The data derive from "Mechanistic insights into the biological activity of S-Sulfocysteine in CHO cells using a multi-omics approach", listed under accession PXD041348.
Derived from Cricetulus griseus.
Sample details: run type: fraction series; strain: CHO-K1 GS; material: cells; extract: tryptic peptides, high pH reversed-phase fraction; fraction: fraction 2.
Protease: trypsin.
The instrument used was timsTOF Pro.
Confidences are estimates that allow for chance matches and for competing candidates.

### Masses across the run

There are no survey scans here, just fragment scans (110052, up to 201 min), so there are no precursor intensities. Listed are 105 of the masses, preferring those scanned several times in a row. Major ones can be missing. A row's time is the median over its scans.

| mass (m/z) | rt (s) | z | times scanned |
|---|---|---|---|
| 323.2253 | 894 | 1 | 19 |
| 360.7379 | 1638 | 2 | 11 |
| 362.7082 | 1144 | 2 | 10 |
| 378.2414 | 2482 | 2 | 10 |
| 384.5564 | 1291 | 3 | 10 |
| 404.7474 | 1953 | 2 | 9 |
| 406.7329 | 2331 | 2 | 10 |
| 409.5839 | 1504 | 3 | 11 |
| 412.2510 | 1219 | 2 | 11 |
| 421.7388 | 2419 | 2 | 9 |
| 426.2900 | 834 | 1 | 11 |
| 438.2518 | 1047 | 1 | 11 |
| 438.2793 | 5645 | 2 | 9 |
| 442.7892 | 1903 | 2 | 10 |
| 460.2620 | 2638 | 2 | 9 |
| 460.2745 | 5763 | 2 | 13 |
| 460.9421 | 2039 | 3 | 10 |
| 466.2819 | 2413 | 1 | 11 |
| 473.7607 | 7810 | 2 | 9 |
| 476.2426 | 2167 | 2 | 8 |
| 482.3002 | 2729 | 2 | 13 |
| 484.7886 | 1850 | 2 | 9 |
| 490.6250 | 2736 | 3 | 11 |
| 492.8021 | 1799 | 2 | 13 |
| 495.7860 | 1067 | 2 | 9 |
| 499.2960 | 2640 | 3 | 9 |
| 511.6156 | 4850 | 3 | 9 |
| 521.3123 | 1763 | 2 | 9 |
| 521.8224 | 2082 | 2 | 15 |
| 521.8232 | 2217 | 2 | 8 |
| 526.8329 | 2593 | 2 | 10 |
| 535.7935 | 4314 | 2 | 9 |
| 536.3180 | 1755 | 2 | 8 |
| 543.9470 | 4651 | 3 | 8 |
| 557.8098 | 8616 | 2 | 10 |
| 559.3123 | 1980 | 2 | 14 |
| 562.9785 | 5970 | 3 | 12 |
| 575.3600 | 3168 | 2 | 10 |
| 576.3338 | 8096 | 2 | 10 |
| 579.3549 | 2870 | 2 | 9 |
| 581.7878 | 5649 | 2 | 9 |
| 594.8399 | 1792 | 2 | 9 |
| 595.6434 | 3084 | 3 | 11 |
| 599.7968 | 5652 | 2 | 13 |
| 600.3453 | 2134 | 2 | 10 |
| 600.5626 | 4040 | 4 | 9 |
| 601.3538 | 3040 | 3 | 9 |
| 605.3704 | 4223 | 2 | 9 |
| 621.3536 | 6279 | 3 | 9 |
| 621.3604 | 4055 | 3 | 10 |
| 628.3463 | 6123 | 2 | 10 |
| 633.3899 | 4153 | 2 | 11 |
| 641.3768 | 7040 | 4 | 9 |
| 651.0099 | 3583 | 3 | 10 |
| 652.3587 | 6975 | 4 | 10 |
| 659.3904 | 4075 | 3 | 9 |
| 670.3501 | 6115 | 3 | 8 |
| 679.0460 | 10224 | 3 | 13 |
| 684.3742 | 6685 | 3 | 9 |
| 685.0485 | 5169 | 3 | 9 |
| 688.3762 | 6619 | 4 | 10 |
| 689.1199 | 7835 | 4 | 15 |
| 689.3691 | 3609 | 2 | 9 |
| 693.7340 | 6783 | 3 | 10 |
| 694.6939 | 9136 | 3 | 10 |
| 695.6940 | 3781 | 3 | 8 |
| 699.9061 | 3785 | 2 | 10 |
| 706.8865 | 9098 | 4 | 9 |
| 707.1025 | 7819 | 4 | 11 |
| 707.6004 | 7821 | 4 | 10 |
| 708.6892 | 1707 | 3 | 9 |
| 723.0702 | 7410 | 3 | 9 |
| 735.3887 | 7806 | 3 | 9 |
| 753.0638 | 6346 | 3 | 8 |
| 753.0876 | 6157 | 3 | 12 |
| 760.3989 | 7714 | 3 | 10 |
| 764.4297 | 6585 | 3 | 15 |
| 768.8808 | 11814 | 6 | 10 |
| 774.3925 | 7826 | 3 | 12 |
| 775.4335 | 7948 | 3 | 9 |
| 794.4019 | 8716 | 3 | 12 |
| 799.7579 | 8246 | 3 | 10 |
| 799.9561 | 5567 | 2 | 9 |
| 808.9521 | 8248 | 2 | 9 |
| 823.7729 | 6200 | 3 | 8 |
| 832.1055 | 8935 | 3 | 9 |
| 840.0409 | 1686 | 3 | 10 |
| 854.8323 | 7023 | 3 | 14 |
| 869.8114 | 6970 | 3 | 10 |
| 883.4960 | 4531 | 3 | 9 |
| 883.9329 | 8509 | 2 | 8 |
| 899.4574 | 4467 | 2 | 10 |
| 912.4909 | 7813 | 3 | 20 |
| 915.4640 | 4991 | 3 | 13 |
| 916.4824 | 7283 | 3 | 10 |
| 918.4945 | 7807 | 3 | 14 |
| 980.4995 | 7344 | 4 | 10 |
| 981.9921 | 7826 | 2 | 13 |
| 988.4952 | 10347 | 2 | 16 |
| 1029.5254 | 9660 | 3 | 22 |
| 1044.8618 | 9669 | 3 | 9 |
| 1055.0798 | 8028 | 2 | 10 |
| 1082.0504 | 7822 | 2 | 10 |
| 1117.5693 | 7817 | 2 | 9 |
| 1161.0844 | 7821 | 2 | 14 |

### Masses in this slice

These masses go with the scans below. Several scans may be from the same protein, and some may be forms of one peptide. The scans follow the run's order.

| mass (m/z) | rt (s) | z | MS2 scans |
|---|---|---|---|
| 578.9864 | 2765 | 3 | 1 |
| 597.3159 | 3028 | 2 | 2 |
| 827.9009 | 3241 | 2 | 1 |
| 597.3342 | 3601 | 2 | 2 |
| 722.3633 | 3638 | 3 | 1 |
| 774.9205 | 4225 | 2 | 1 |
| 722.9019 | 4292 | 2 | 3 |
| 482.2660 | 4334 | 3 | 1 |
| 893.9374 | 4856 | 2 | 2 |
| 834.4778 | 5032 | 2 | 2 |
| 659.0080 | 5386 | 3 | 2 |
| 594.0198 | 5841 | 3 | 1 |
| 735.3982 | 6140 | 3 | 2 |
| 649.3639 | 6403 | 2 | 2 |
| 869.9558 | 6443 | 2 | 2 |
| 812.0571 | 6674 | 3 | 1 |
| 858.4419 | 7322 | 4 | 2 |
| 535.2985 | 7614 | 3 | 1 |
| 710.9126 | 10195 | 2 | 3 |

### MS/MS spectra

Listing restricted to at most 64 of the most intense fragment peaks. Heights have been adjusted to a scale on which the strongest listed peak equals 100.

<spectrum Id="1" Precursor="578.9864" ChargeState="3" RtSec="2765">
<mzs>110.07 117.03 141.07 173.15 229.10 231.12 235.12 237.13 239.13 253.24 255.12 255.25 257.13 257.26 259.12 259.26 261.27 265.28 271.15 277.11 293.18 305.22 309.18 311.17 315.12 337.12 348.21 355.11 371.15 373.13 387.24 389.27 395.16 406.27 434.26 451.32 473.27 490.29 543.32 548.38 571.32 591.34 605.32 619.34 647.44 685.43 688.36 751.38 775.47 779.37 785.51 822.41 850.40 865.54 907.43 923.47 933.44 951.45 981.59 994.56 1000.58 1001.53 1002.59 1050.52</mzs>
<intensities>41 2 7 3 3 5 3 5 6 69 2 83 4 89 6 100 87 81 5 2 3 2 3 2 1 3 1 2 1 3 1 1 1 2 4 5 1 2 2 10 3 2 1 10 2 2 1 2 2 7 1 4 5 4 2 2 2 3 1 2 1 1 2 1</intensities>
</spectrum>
Identified fragments:
451.32 y1
548.38 y2
685.43 y3
490.29 b2
619.34 b3
779.37 b4
850.40 b5
951.45 b6
1050.52 b7
473.27 b2-NH3
933.44 b6-H2O
591.34 a3
751.38 a4
822.41 a5
110.07 immonium H
Potential peptides: {"[TMTpro]-QGEC[Carbamidomethyl]ATVHPK[TMTpro]": 0.90}
Source protein: Semaphorin-4B (Sema4b, A0A9J7GTY8)

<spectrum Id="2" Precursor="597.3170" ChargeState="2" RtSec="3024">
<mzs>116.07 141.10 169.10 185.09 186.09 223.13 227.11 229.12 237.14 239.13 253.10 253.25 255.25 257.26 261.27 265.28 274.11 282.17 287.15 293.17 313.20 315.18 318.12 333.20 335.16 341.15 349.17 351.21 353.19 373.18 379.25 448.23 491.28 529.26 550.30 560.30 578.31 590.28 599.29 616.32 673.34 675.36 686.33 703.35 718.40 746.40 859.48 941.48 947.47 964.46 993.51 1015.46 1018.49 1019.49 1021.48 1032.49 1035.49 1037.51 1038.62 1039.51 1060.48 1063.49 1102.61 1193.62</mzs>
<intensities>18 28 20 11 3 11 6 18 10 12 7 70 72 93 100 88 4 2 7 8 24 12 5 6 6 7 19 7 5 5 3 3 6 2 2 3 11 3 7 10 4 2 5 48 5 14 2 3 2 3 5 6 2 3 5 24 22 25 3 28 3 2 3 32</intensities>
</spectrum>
Identified fragments:
448.23 y3
616.32 y5
703.35 y6
491.28 b2
578.31 b3
675.36 b4
746.40 b5
859.48 b6
318.12 y2-NH3
599.29 y5-NH3
686.33 y6-NH3
560.30 b3-H2O
718.40 a5
1193.62 precursor
Potential peptides: {"[TMTpro]-ADSPALC[Carbamidomethyl]R": 0.90}
Source protein: Sphingomyelin phosphodiesterase (Smpd1, A0A061IEQ5)

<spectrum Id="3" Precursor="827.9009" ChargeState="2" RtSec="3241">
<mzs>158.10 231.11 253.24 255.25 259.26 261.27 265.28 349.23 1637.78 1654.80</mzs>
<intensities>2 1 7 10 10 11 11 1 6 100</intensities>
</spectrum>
Identified fragments:
1654.80 precursor
Potential peptides: {"[TMTpro]-NATMQNGGEC[Carbamidomethyl]LR": 0.60}
Source protein: Importin-9 isoform X1 (Ipo9, A0A9J7G467), if the peptide is right

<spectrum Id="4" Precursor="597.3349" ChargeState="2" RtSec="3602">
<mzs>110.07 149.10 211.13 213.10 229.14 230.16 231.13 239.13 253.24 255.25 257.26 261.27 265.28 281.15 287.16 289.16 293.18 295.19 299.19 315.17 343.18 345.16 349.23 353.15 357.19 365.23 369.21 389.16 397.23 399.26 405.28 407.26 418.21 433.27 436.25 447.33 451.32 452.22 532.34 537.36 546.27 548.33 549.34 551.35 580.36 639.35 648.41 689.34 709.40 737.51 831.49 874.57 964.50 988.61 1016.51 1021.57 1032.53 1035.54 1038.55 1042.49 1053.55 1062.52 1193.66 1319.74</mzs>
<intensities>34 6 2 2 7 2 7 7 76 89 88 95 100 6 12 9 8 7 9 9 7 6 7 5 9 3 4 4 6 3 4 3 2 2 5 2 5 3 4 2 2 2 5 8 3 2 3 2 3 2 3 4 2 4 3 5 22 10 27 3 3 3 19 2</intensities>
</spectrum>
Identified fragments:
289.16 y2
418.21 y3
546.27 y4
436.25 b1
549.34 b2
648.41 b3
Potential peptides: {"[TMTpro]-MIVQENR": 0.90}
Source protein: Armadillo repeat-containing protein 6 (Armc6, A0A9J7J5U2)

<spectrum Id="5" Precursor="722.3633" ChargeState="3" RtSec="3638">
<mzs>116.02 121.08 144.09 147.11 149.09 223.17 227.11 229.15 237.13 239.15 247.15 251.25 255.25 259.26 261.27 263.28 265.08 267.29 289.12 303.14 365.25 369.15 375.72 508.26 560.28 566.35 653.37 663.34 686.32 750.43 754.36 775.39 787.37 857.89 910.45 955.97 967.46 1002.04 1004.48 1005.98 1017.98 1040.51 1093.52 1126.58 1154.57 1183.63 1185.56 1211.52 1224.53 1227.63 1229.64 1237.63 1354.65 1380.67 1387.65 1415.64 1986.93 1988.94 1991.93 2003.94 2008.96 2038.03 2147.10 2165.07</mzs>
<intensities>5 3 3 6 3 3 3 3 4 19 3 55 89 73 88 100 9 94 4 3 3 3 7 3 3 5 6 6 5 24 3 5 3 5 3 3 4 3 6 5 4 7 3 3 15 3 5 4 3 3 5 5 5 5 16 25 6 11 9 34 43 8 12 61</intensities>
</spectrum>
Identified fragments:
566.35 y2
653.37 y3
750.43 y4
375.72 y4++
910.45 y5
1154.57 b7
1415.64 b9
857.89 b12++
775.39 b4-NH3
1237.63 b8-H2O
1126.58 a7
1387.65 a9
2165.07 precursor
Potential peptides: {"[TMTpro]-SRDEFTNTC[Carbamidomethyl]PSDK[TMTpro]": 0.90}
Source protein: Chloride intracellular channel protein (Clic4, A0A8C2M8T3)

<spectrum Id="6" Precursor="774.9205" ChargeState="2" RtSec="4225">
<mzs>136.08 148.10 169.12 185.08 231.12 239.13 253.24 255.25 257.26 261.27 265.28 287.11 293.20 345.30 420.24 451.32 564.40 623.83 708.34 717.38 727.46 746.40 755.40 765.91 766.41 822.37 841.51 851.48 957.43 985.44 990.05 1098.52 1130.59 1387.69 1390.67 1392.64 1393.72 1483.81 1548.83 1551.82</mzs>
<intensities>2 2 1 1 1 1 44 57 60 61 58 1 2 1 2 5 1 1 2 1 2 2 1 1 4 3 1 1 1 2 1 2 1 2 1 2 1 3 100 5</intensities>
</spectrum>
Identified fragments:
451.32 y1
564.40 y2
727.46 y3
841.51 y4
420.24 b1
708.34 b3
822.37 b4
985.44 b5
1098.52 b6
765.91 precursor-H2O++
766.41 precursor-NH3++
1548.83 precursor
136.08 immonium Y
Potential peptides: {"[TMTpro]-DC[Carbamidomethyl]QNYIK[TMTpro]": 0.90}
Source protein: Semaphorin-4B (Sema4b, A0A9J7GTY8)

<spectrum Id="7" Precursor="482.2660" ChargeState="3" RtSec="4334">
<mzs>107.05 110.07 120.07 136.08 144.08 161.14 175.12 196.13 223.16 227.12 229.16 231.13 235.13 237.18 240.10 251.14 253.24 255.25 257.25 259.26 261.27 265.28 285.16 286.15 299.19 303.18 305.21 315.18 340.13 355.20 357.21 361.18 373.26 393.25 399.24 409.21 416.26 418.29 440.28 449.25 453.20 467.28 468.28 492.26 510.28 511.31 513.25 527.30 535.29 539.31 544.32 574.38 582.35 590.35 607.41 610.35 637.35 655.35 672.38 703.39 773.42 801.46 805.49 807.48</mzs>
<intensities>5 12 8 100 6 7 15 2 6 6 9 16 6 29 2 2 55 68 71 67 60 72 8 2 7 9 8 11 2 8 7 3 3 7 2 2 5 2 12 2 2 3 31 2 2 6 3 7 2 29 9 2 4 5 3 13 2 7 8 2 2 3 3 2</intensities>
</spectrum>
Identified fragments:
175.12 y1
303.18 y2
416.26 y3
544.32 y4
672.38 y5
468.28 b1
539.31 b2
610.35 b3
773.42 b4
286.15 y2-NH3
399.24 y3-NH3
527.30 y4-NH3
655.35 y5-NH3
440.28 a1
511.31 a2
582.35 a3
136.08 immonium Y
305.21 intact tag
Potential peptides: {"[TMTpro]-YAAYQQLQR": 0.99}
Source protein: Sulfiredoxin-1 (Srxn1, G3I8Z5)

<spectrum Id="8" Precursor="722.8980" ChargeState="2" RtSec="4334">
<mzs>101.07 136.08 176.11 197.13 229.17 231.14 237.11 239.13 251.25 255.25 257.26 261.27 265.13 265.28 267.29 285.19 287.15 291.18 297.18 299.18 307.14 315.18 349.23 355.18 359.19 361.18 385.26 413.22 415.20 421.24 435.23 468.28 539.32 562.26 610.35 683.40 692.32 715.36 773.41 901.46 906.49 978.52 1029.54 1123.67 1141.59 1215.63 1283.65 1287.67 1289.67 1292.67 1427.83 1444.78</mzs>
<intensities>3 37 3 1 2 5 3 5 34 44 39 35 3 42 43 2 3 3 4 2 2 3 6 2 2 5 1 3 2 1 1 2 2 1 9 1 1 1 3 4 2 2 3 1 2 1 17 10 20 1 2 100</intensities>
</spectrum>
Same neutral mass as scan 7, at another charge and at about the same time. Recurring here: that scan's b1, b2, b3 and b4.
Identified fragments:
906.49 y7
468.28 b1
539.32 b2
610.35 b3
773.41 b4
901.46 b5
1029.54 b6
1444.78 precursor
136.08 immonium Y
Potential peptides: {"[TMTpro]-YAAYQQLQR": 0.90}
Source protein: Sulfiredoxin-1 (Srxn1, G3I8Z5)

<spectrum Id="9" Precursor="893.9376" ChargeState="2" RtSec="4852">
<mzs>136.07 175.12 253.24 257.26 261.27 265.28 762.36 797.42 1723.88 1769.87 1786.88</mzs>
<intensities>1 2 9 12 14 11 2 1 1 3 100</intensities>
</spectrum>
Identified fragments:
175.12 y1
762.36 y7
797.42 b5
1786.88 precursor
136.07 immonium Y
Potential peptides: {"[TMTpro]-NTGYGIDAMNPSSR": 0.60}
Source protein: Eukaryotic translation initiation factor 3 subunit J (Eif3j, A0A8C2LMG5), if the peptide is right

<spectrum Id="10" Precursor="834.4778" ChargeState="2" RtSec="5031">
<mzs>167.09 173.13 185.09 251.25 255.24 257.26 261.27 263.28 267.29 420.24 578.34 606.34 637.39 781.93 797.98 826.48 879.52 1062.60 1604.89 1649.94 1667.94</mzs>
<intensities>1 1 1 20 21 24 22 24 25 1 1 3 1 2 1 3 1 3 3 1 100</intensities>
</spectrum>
Identified fragments:
637.39 y3
879.52 y5
1667.94 precursor
Potential peptides: {"[TMTpro]-QENIELGEK[TMTpro]": 0.80, "[TMTpro]-DSVPSLQGEK[TMTpro]": 0.05}
Another sequence also explains some of the peaks.
Source protein: Gamma-taxilin (Txlng, A0A061HYT0), if the peptide is right

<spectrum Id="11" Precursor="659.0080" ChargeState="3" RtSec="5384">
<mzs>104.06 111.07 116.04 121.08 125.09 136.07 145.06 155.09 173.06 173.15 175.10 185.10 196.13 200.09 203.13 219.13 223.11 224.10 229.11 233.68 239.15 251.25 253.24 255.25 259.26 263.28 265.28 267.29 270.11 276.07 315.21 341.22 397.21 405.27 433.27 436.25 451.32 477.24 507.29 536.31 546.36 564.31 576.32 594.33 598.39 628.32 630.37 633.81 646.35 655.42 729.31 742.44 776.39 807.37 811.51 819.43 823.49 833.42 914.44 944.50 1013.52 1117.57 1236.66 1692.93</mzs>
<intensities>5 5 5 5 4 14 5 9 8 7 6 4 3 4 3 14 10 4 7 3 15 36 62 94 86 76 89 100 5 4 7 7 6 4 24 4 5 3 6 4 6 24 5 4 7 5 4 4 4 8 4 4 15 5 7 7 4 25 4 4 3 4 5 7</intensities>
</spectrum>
Identified fragments:
451.32 y1
598.39 y2
655.42 y3
742.44 y4
944.50 y6
433.27 b1
564.31 b2
776.39 b4
833.42 b5
1013.52 b7-H2O
405.27 a1
536.31 a2
Potential peptides: {"[TMTpro]-QMPDGPTSDSGFK[TMTpro]": 0.90}
Source protein: Importin-9 isoform X1 (Ipo9, A0A9J7G467)

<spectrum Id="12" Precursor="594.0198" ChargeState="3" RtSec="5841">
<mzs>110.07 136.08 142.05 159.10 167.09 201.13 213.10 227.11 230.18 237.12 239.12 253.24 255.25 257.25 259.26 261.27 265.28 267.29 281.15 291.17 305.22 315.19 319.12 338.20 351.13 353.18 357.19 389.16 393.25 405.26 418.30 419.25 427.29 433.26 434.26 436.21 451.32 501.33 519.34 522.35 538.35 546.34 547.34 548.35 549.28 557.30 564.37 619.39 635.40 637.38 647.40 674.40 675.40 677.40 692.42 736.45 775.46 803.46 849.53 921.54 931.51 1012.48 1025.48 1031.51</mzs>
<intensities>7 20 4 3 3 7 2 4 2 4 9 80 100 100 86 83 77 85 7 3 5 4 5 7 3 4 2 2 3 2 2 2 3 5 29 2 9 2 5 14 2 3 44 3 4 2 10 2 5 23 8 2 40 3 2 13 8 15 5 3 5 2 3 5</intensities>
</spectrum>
Identified fragments:
451.32 y1
522.35 y2
637.38 y3
736.45 y4
849.53 y5
434.26 b1
547.34 b2
675.40 b3
803.46 b4
931.51 b5
647.40 a3
775.46 a4
Potential peptides: {"[TMTpro]-ELQQQLVDAK[TMTpro]": 0.99}
Source protein: Gamma-taxilin (Txlng, A0A061HYT0)

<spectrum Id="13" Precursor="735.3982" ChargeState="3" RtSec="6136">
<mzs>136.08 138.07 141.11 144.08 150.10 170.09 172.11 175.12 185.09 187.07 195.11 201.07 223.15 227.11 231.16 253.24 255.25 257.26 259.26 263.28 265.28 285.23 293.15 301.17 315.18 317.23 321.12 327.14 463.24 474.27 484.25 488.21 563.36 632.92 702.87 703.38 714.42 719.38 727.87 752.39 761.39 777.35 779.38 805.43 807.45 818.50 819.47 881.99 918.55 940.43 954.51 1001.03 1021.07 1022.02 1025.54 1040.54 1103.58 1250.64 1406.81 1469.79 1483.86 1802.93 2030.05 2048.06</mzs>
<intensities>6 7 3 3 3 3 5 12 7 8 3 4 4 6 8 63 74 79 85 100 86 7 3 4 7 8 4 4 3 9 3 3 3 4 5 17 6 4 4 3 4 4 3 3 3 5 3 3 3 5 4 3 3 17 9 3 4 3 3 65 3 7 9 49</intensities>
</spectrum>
Identified fragments:
175.12 y1
474.27 y4
777.35 y7
714.42 b7++
2030.05 b13
136.08 immonium Y
Potential peptides: {"[TMTpro]-VK[TMTpro]GEEIYGMDEGIR": 0.90}
Source protein: Importin-9 isoform X1 (Ipo9, A0A9J7G467)

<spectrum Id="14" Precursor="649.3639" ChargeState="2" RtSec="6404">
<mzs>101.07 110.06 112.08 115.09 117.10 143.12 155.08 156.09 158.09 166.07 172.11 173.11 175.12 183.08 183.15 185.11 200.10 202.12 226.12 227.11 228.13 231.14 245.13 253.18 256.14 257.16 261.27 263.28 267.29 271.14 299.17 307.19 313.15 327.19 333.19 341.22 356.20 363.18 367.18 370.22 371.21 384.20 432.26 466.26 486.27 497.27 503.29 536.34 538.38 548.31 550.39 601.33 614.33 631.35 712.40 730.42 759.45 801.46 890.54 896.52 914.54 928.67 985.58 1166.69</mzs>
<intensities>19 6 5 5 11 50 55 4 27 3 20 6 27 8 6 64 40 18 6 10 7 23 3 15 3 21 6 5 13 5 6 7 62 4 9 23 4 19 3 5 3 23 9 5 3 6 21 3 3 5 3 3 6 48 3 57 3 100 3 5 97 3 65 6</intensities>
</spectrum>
Identified fragments:
175.12 y1
333.19 y3
432.26 y4
503.29 y5
631.35 y6
730.42 y7
801.46 y8
914.54 y9
985.58 y10
313.15 b3
497.27 b5
158.09 y1-NH3
245.13 y2-NH3
486.27 y5-NH3
614.33 y6-NH3
200.10 internal AQ
228.13 internal VQ
271.14 internal AQA
299.17 internal AVQ
101.07 immonium Q
Potential peptides: {"[Acetyl]-AAQALAVQAVASR": 0.99}
Source protein: threonine--tRNA ligase (Tars3, A0A8C2MPQ3)

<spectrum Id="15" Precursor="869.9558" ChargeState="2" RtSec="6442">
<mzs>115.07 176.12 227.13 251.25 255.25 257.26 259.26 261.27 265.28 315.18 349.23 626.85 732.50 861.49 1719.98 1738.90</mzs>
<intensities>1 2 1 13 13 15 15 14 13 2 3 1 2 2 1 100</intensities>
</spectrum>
Identified fragments:
1738.90 precursor
Potential peptides: {"[TMTpro]-MEAQDVTSVIDAR": 0.60}
Source protein: U3 small nucleolar RNA-associated protein 25 homolog (Utp25, A0A8C2QLE2), if the peptide is right

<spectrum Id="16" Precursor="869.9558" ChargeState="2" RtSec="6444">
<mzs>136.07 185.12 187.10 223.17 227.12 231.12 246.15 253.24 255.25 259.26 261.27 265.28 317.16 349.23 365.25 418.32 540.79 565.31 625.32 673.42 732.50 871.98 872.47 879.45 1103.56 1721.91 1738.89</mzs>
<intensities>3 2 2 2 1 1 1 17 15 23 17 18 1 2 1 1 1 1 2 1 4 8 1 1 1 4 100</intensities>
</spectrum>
Identified fragments:
246.15 y2
1103.56 y10
1738.89 precursor
Potential peptides: {"[TMTpro]-MEAQDVTSVIDAR": 0.60}
Source protein: U3 small nucleolar RNA-associated protein 25 homolog (Utp25, A0A8C2QLE2), if the peptide is right

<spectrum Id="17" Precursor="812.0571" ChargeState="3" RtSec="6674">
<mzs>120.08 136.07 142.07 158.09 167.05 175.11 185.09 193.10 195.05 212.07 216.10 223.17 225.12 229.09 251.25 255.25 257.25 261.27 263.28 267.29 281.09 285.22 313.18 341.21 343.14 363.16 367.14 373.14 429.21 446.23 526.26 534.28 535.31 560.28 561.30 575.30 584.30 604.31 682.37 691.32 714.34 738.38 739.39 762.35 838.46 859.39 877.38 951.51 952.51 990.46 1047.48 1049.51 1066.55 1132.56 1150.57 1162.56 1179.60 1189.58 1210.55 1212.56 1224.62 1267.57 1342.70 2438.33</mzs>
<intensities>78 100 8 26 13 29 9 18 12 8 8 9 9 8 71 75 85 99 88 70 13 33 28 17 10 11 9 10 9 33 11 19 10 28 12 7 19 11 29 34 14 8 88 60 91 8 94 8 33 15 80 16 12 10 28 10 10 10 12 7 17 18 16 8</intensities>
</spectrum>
Identified fragments:
446.23 y4
560.28 y5
691.32 y6
762.35 y7
877.38 y8
990.46 y9
1047.48 y10
1210.55 y11
1267.57 y12
535.31 b2
682.37 b3
739.39 b4
838.46 b5
952.51 b6
1066.55 b7
1224.62 b9
158.09 y1-NH3
429.21 y4-NH3
1049.51 b7-NH3
1150.57 b8-NH3
229.09 internal NN
343.14 internal MNP
120.08 immonium F
136.07 immonium Y
Potential peptides: {"[TMTpro]-ETFGVNNTGYGIDAMNPSSR": 0.99}
Source protein: Eukaryotic translation initiation factor 3 subunit J (Eif3j, A0A8C2LMG5)

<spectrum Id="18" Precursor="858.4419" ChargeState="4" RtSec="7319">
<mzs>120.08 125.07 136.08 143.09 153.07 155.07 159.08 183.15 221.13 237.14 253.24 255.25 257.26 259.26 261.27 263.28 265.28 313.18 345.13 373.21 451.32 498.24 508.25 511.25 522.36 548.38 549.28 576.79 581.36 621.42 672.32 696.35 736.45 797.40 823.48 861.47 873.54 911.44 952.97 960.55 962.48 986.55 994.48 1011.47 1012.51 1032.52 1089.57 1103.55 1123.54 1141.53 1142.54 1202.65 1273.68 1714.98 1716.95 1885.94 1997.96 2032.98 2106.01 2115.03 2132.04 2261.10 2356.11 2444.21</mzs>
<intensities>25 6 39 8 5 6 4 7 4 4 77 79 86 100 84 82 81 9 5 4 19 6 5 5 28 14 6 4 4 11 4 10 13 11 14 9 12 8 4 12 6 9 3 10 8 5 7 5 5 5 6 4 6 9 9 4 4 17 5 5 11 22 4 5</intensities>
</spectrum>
Identified fragments:
451.32 y1
522.36 y2
621.42 y3
736.45 y4
823.48 y5
986.55 y6
549.28 b2
696.35 b3
797.40 b4
911.44 b5
2032.98 b12
2132.04 b13
2261.10 b14
994.48 b6-H2O
1885.94 b11-H2O
2115.03 b13-NH3
861.47 internal PSDK[TMTpro]E
120.08 immonium F
136.08 immonium Y
Potential peptides: {"[TMTpro]-DEFTNTC[Carbamidomethyl]PSDK[TMTpro]EVEIAYSDVAK[TMTpro]": 0.99}
Source protein: Chloride intracellular channel protein (Clic4, A0A8C2M8T3)

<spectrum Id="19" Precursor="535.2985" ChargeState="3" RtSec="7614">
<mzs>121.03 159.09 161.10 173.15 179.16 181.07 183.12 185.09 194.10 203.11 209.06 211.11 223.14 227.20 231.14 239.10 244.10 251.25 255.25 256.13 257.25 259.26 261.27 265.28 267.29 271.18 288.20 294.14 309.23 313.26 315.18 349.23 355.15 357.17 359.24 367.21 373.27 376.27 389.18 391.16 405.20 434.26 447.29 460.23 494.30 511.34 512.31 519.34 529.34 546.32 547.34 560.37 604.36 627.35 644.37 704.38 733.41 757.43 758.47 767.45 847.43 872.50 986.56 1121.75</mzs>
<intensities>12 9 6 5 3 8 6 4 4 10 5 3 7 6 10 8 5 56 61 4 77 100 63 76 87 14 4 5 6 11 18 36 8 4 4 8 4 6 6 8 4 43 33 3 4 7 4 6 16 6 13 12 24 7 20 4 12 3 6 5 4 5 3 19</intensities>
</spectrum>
Identified fragments:
288.20 y2
529.34 y4
644.37 y5
434.26 b1
547.34 b2
604.36 b3
733.41 b4
847.43 b5
271.18 y2-NH3
512.31 y4-NH3
627.35 y5-NH3
519.34 a2
Potential peptides: {"[TMTpro]-ELGENLDQILR": 0.90}
Source protein: Importin-9 isoform X1 (Ipo9, A0A9J7G467)

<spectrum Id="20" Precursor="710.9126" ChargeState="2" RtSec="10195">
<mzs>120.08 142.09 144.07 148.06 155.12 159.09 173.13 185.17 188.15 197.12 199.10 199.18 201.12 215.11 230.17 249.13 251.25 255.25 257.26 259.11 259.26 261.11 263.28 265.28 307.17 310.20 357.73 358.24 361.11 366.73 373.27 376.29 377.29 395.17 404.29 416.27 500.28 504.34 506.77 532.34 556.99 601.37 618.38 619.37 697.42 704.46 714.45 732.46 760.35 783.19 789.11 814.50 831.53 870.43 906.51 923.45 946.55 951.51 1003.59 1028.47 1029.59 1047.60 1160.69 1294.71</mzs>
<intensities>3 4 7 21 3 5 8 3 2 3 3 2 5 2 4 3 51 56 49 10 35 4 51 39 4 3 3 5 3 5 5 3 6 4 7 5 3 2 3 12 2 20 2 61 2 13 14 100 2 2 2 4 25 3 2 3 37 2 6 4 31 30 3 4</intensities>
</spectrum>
Identified fragments:
148.06 y1
404.29 b1
532.34 b2
619.37 b3
732.46 b4
831.53 b5
946.55 b6
1047.60 b7
1160.69 b8
601.37 b3-H2O
714.45 b4-H2O
814.50 b5-NH3
1029.59 b7-H2O
376.29 a1
504.34 a2
704.46 a4
201.12 internal SL
Potential peptides: {"[TMTpro]-VQSLVDTILE": 0.99}
Source protein: Sulfiredoxin-1 (Srxn1, G3I8Z5)

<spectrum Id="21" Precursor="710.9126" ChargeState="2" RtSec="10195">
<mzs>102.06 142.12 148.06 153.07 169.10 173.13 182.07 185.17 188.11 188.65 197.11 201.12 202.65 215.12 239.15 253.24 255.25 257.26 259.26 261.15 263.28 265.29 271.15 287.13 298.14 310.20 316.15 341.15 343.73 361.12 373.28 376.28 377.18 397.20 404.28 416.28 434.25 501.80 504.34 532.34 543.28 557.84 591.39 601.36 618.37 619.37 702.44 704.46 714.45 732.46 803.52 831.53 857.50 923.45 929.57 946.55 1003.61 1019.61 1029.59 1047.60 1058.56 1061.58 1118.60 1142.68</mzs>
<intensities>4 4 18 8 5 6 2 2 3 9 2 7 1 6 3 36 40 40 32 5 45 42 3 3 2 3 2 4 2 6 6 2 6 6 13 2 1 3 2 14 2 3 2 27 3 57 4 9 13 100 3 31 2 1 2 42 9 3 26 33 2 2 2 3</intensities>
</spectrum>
Same precursor as scan 20 and at about the same time. Recurring here: scan 20's b1, b2, b3, b4, b5, b6, b7 and y1.
Identified fragments:
148.06 y1
261.15 y2
404.28 b1
532.34 b2
619.37 b3
732.46 b4
831.53 b5
946.55 b6
1047.60 b7
601.36 b3-H2O
714.45 b4-H2O
1029.59 b7-H2O
1142.68 b8-H2O
376.28 a1
504.34 a2
591.39 a3
704.46 a4
1019.61 a7
201.12 internal SL
298.14 internal VDT-H2O
316.15 internal VDT
Potential peptides: {"[TMTpro]-VQSLVDTILE": 0.99}
Source protein: Sulfiredoxin-1 (Srxn1, G3I8Z5)

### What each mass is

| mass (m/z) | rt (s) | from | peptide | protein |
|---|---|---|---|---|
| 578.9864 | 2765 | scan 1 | [TMTpro]-QGEC[Carbamidomethyl]ATVHPK[TMTpro] | Sema4b |
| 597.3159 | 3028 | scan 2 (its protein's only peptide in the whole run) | [TMTpro]-ADSPALC[Carbamidomethyl]R | Smpd1 (rests on one peptide) |
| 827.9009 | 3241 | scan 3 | [TMTpro]-NATMQNGGEC[Carbamidomethyl]LR (uncertain) | Ipo9, if the peptide is right |
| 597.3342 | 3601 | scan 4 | [TMTpro]-MIVQENR | Armc6 |
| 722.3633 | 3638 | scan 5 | [TMTpro]-SRDEFTNTC[Carbamidomethyl]PSDK[TMTpro] | Clic4 |
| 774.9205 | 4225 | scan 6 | [TMTpro]-DC[Carbamidomethyl]QNYIK[TMTpro] | Sema4b |
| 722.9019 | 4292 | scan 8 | [TMTpro]-YAAYQQLQR | Srxn1 |
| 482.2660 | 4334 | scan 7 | [TMTpro]-YAAYQQLQR | Srxn1 |
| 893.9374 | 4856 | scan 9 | [TMTpro]-NTGYGIDAMNPSSR (uncertain) | Eif3j, if the peptide is right |
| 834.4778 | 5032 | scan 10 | [TMTpro]-QENIELGEK[TMTpro] (uncertain) | Txlng, if the peptide is right |
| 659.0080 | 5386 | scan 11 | [TMTpro]-QMPDGPTSDSGFK[TMTpro] | Ipo9 |
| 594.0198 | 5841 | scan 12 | [TMTpro]-ELQQQLVDAK[TMTpro] | Txlng |
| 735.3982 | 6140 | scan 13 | [TMTpro]-VK[TMTpro]GEEIYGMDEGIR | Ipo9 |
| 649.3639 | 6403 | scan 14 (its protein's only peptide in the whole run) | [Acetyl]-AAQALAVQAVASR | Tars3 (rests on one peptide) |
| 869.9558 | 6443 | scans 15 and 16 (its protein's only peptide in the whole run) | [TMTpro]-MEAQDVTSVIDAR (uncertain) | Utp25, if the peptide is right (rests on one peptide) |
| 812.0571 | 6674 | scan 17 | [TMTpro]-ETFGVNNTGYGIDAMNPSSR | Eif3j |
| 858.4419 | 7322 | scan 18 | [TMTpro]-DEFTNTC[Carbamidomethyl]PSDK[TMTpro]EVEIAYSDVAK[TMTpro] | Clic4 |
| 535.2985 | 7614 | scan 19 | [TMTpro]-ELGENLDQILR | Ipo9 |
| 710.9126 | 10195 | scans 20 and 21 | [TMTpro]-VQSLVDTILE | Srxn1 |

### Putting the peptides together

- Scans 1 and 6: 2 peptides of Semaphorin-4B (Sema4b, A0A9J7GTY8). These scans cover residues 119-125 and 739-748 of its 826 residues.
- Scans 5 and 18: 2 peptides of Chloride intracellular channel protein (Clic4, A0A8C2M8T3). These scans cover residues 226-249 of its 253 residues.
- Scans 7, 8, 20 and 21: 2 peptides of Sulfiredoxin-1 (Srxn1, G3I8Z5). These scans cover residues 80-89 and 120-128 of its 155 residues.
- Scans 11, 13 and 19: 3 peptides of Importin-9 isoform X1 (Ipo9, A0A9J7G467). These scans cover residues 253-265, 777-787 and 883-896 of its 1042 residues. Scan 3 may belong here too.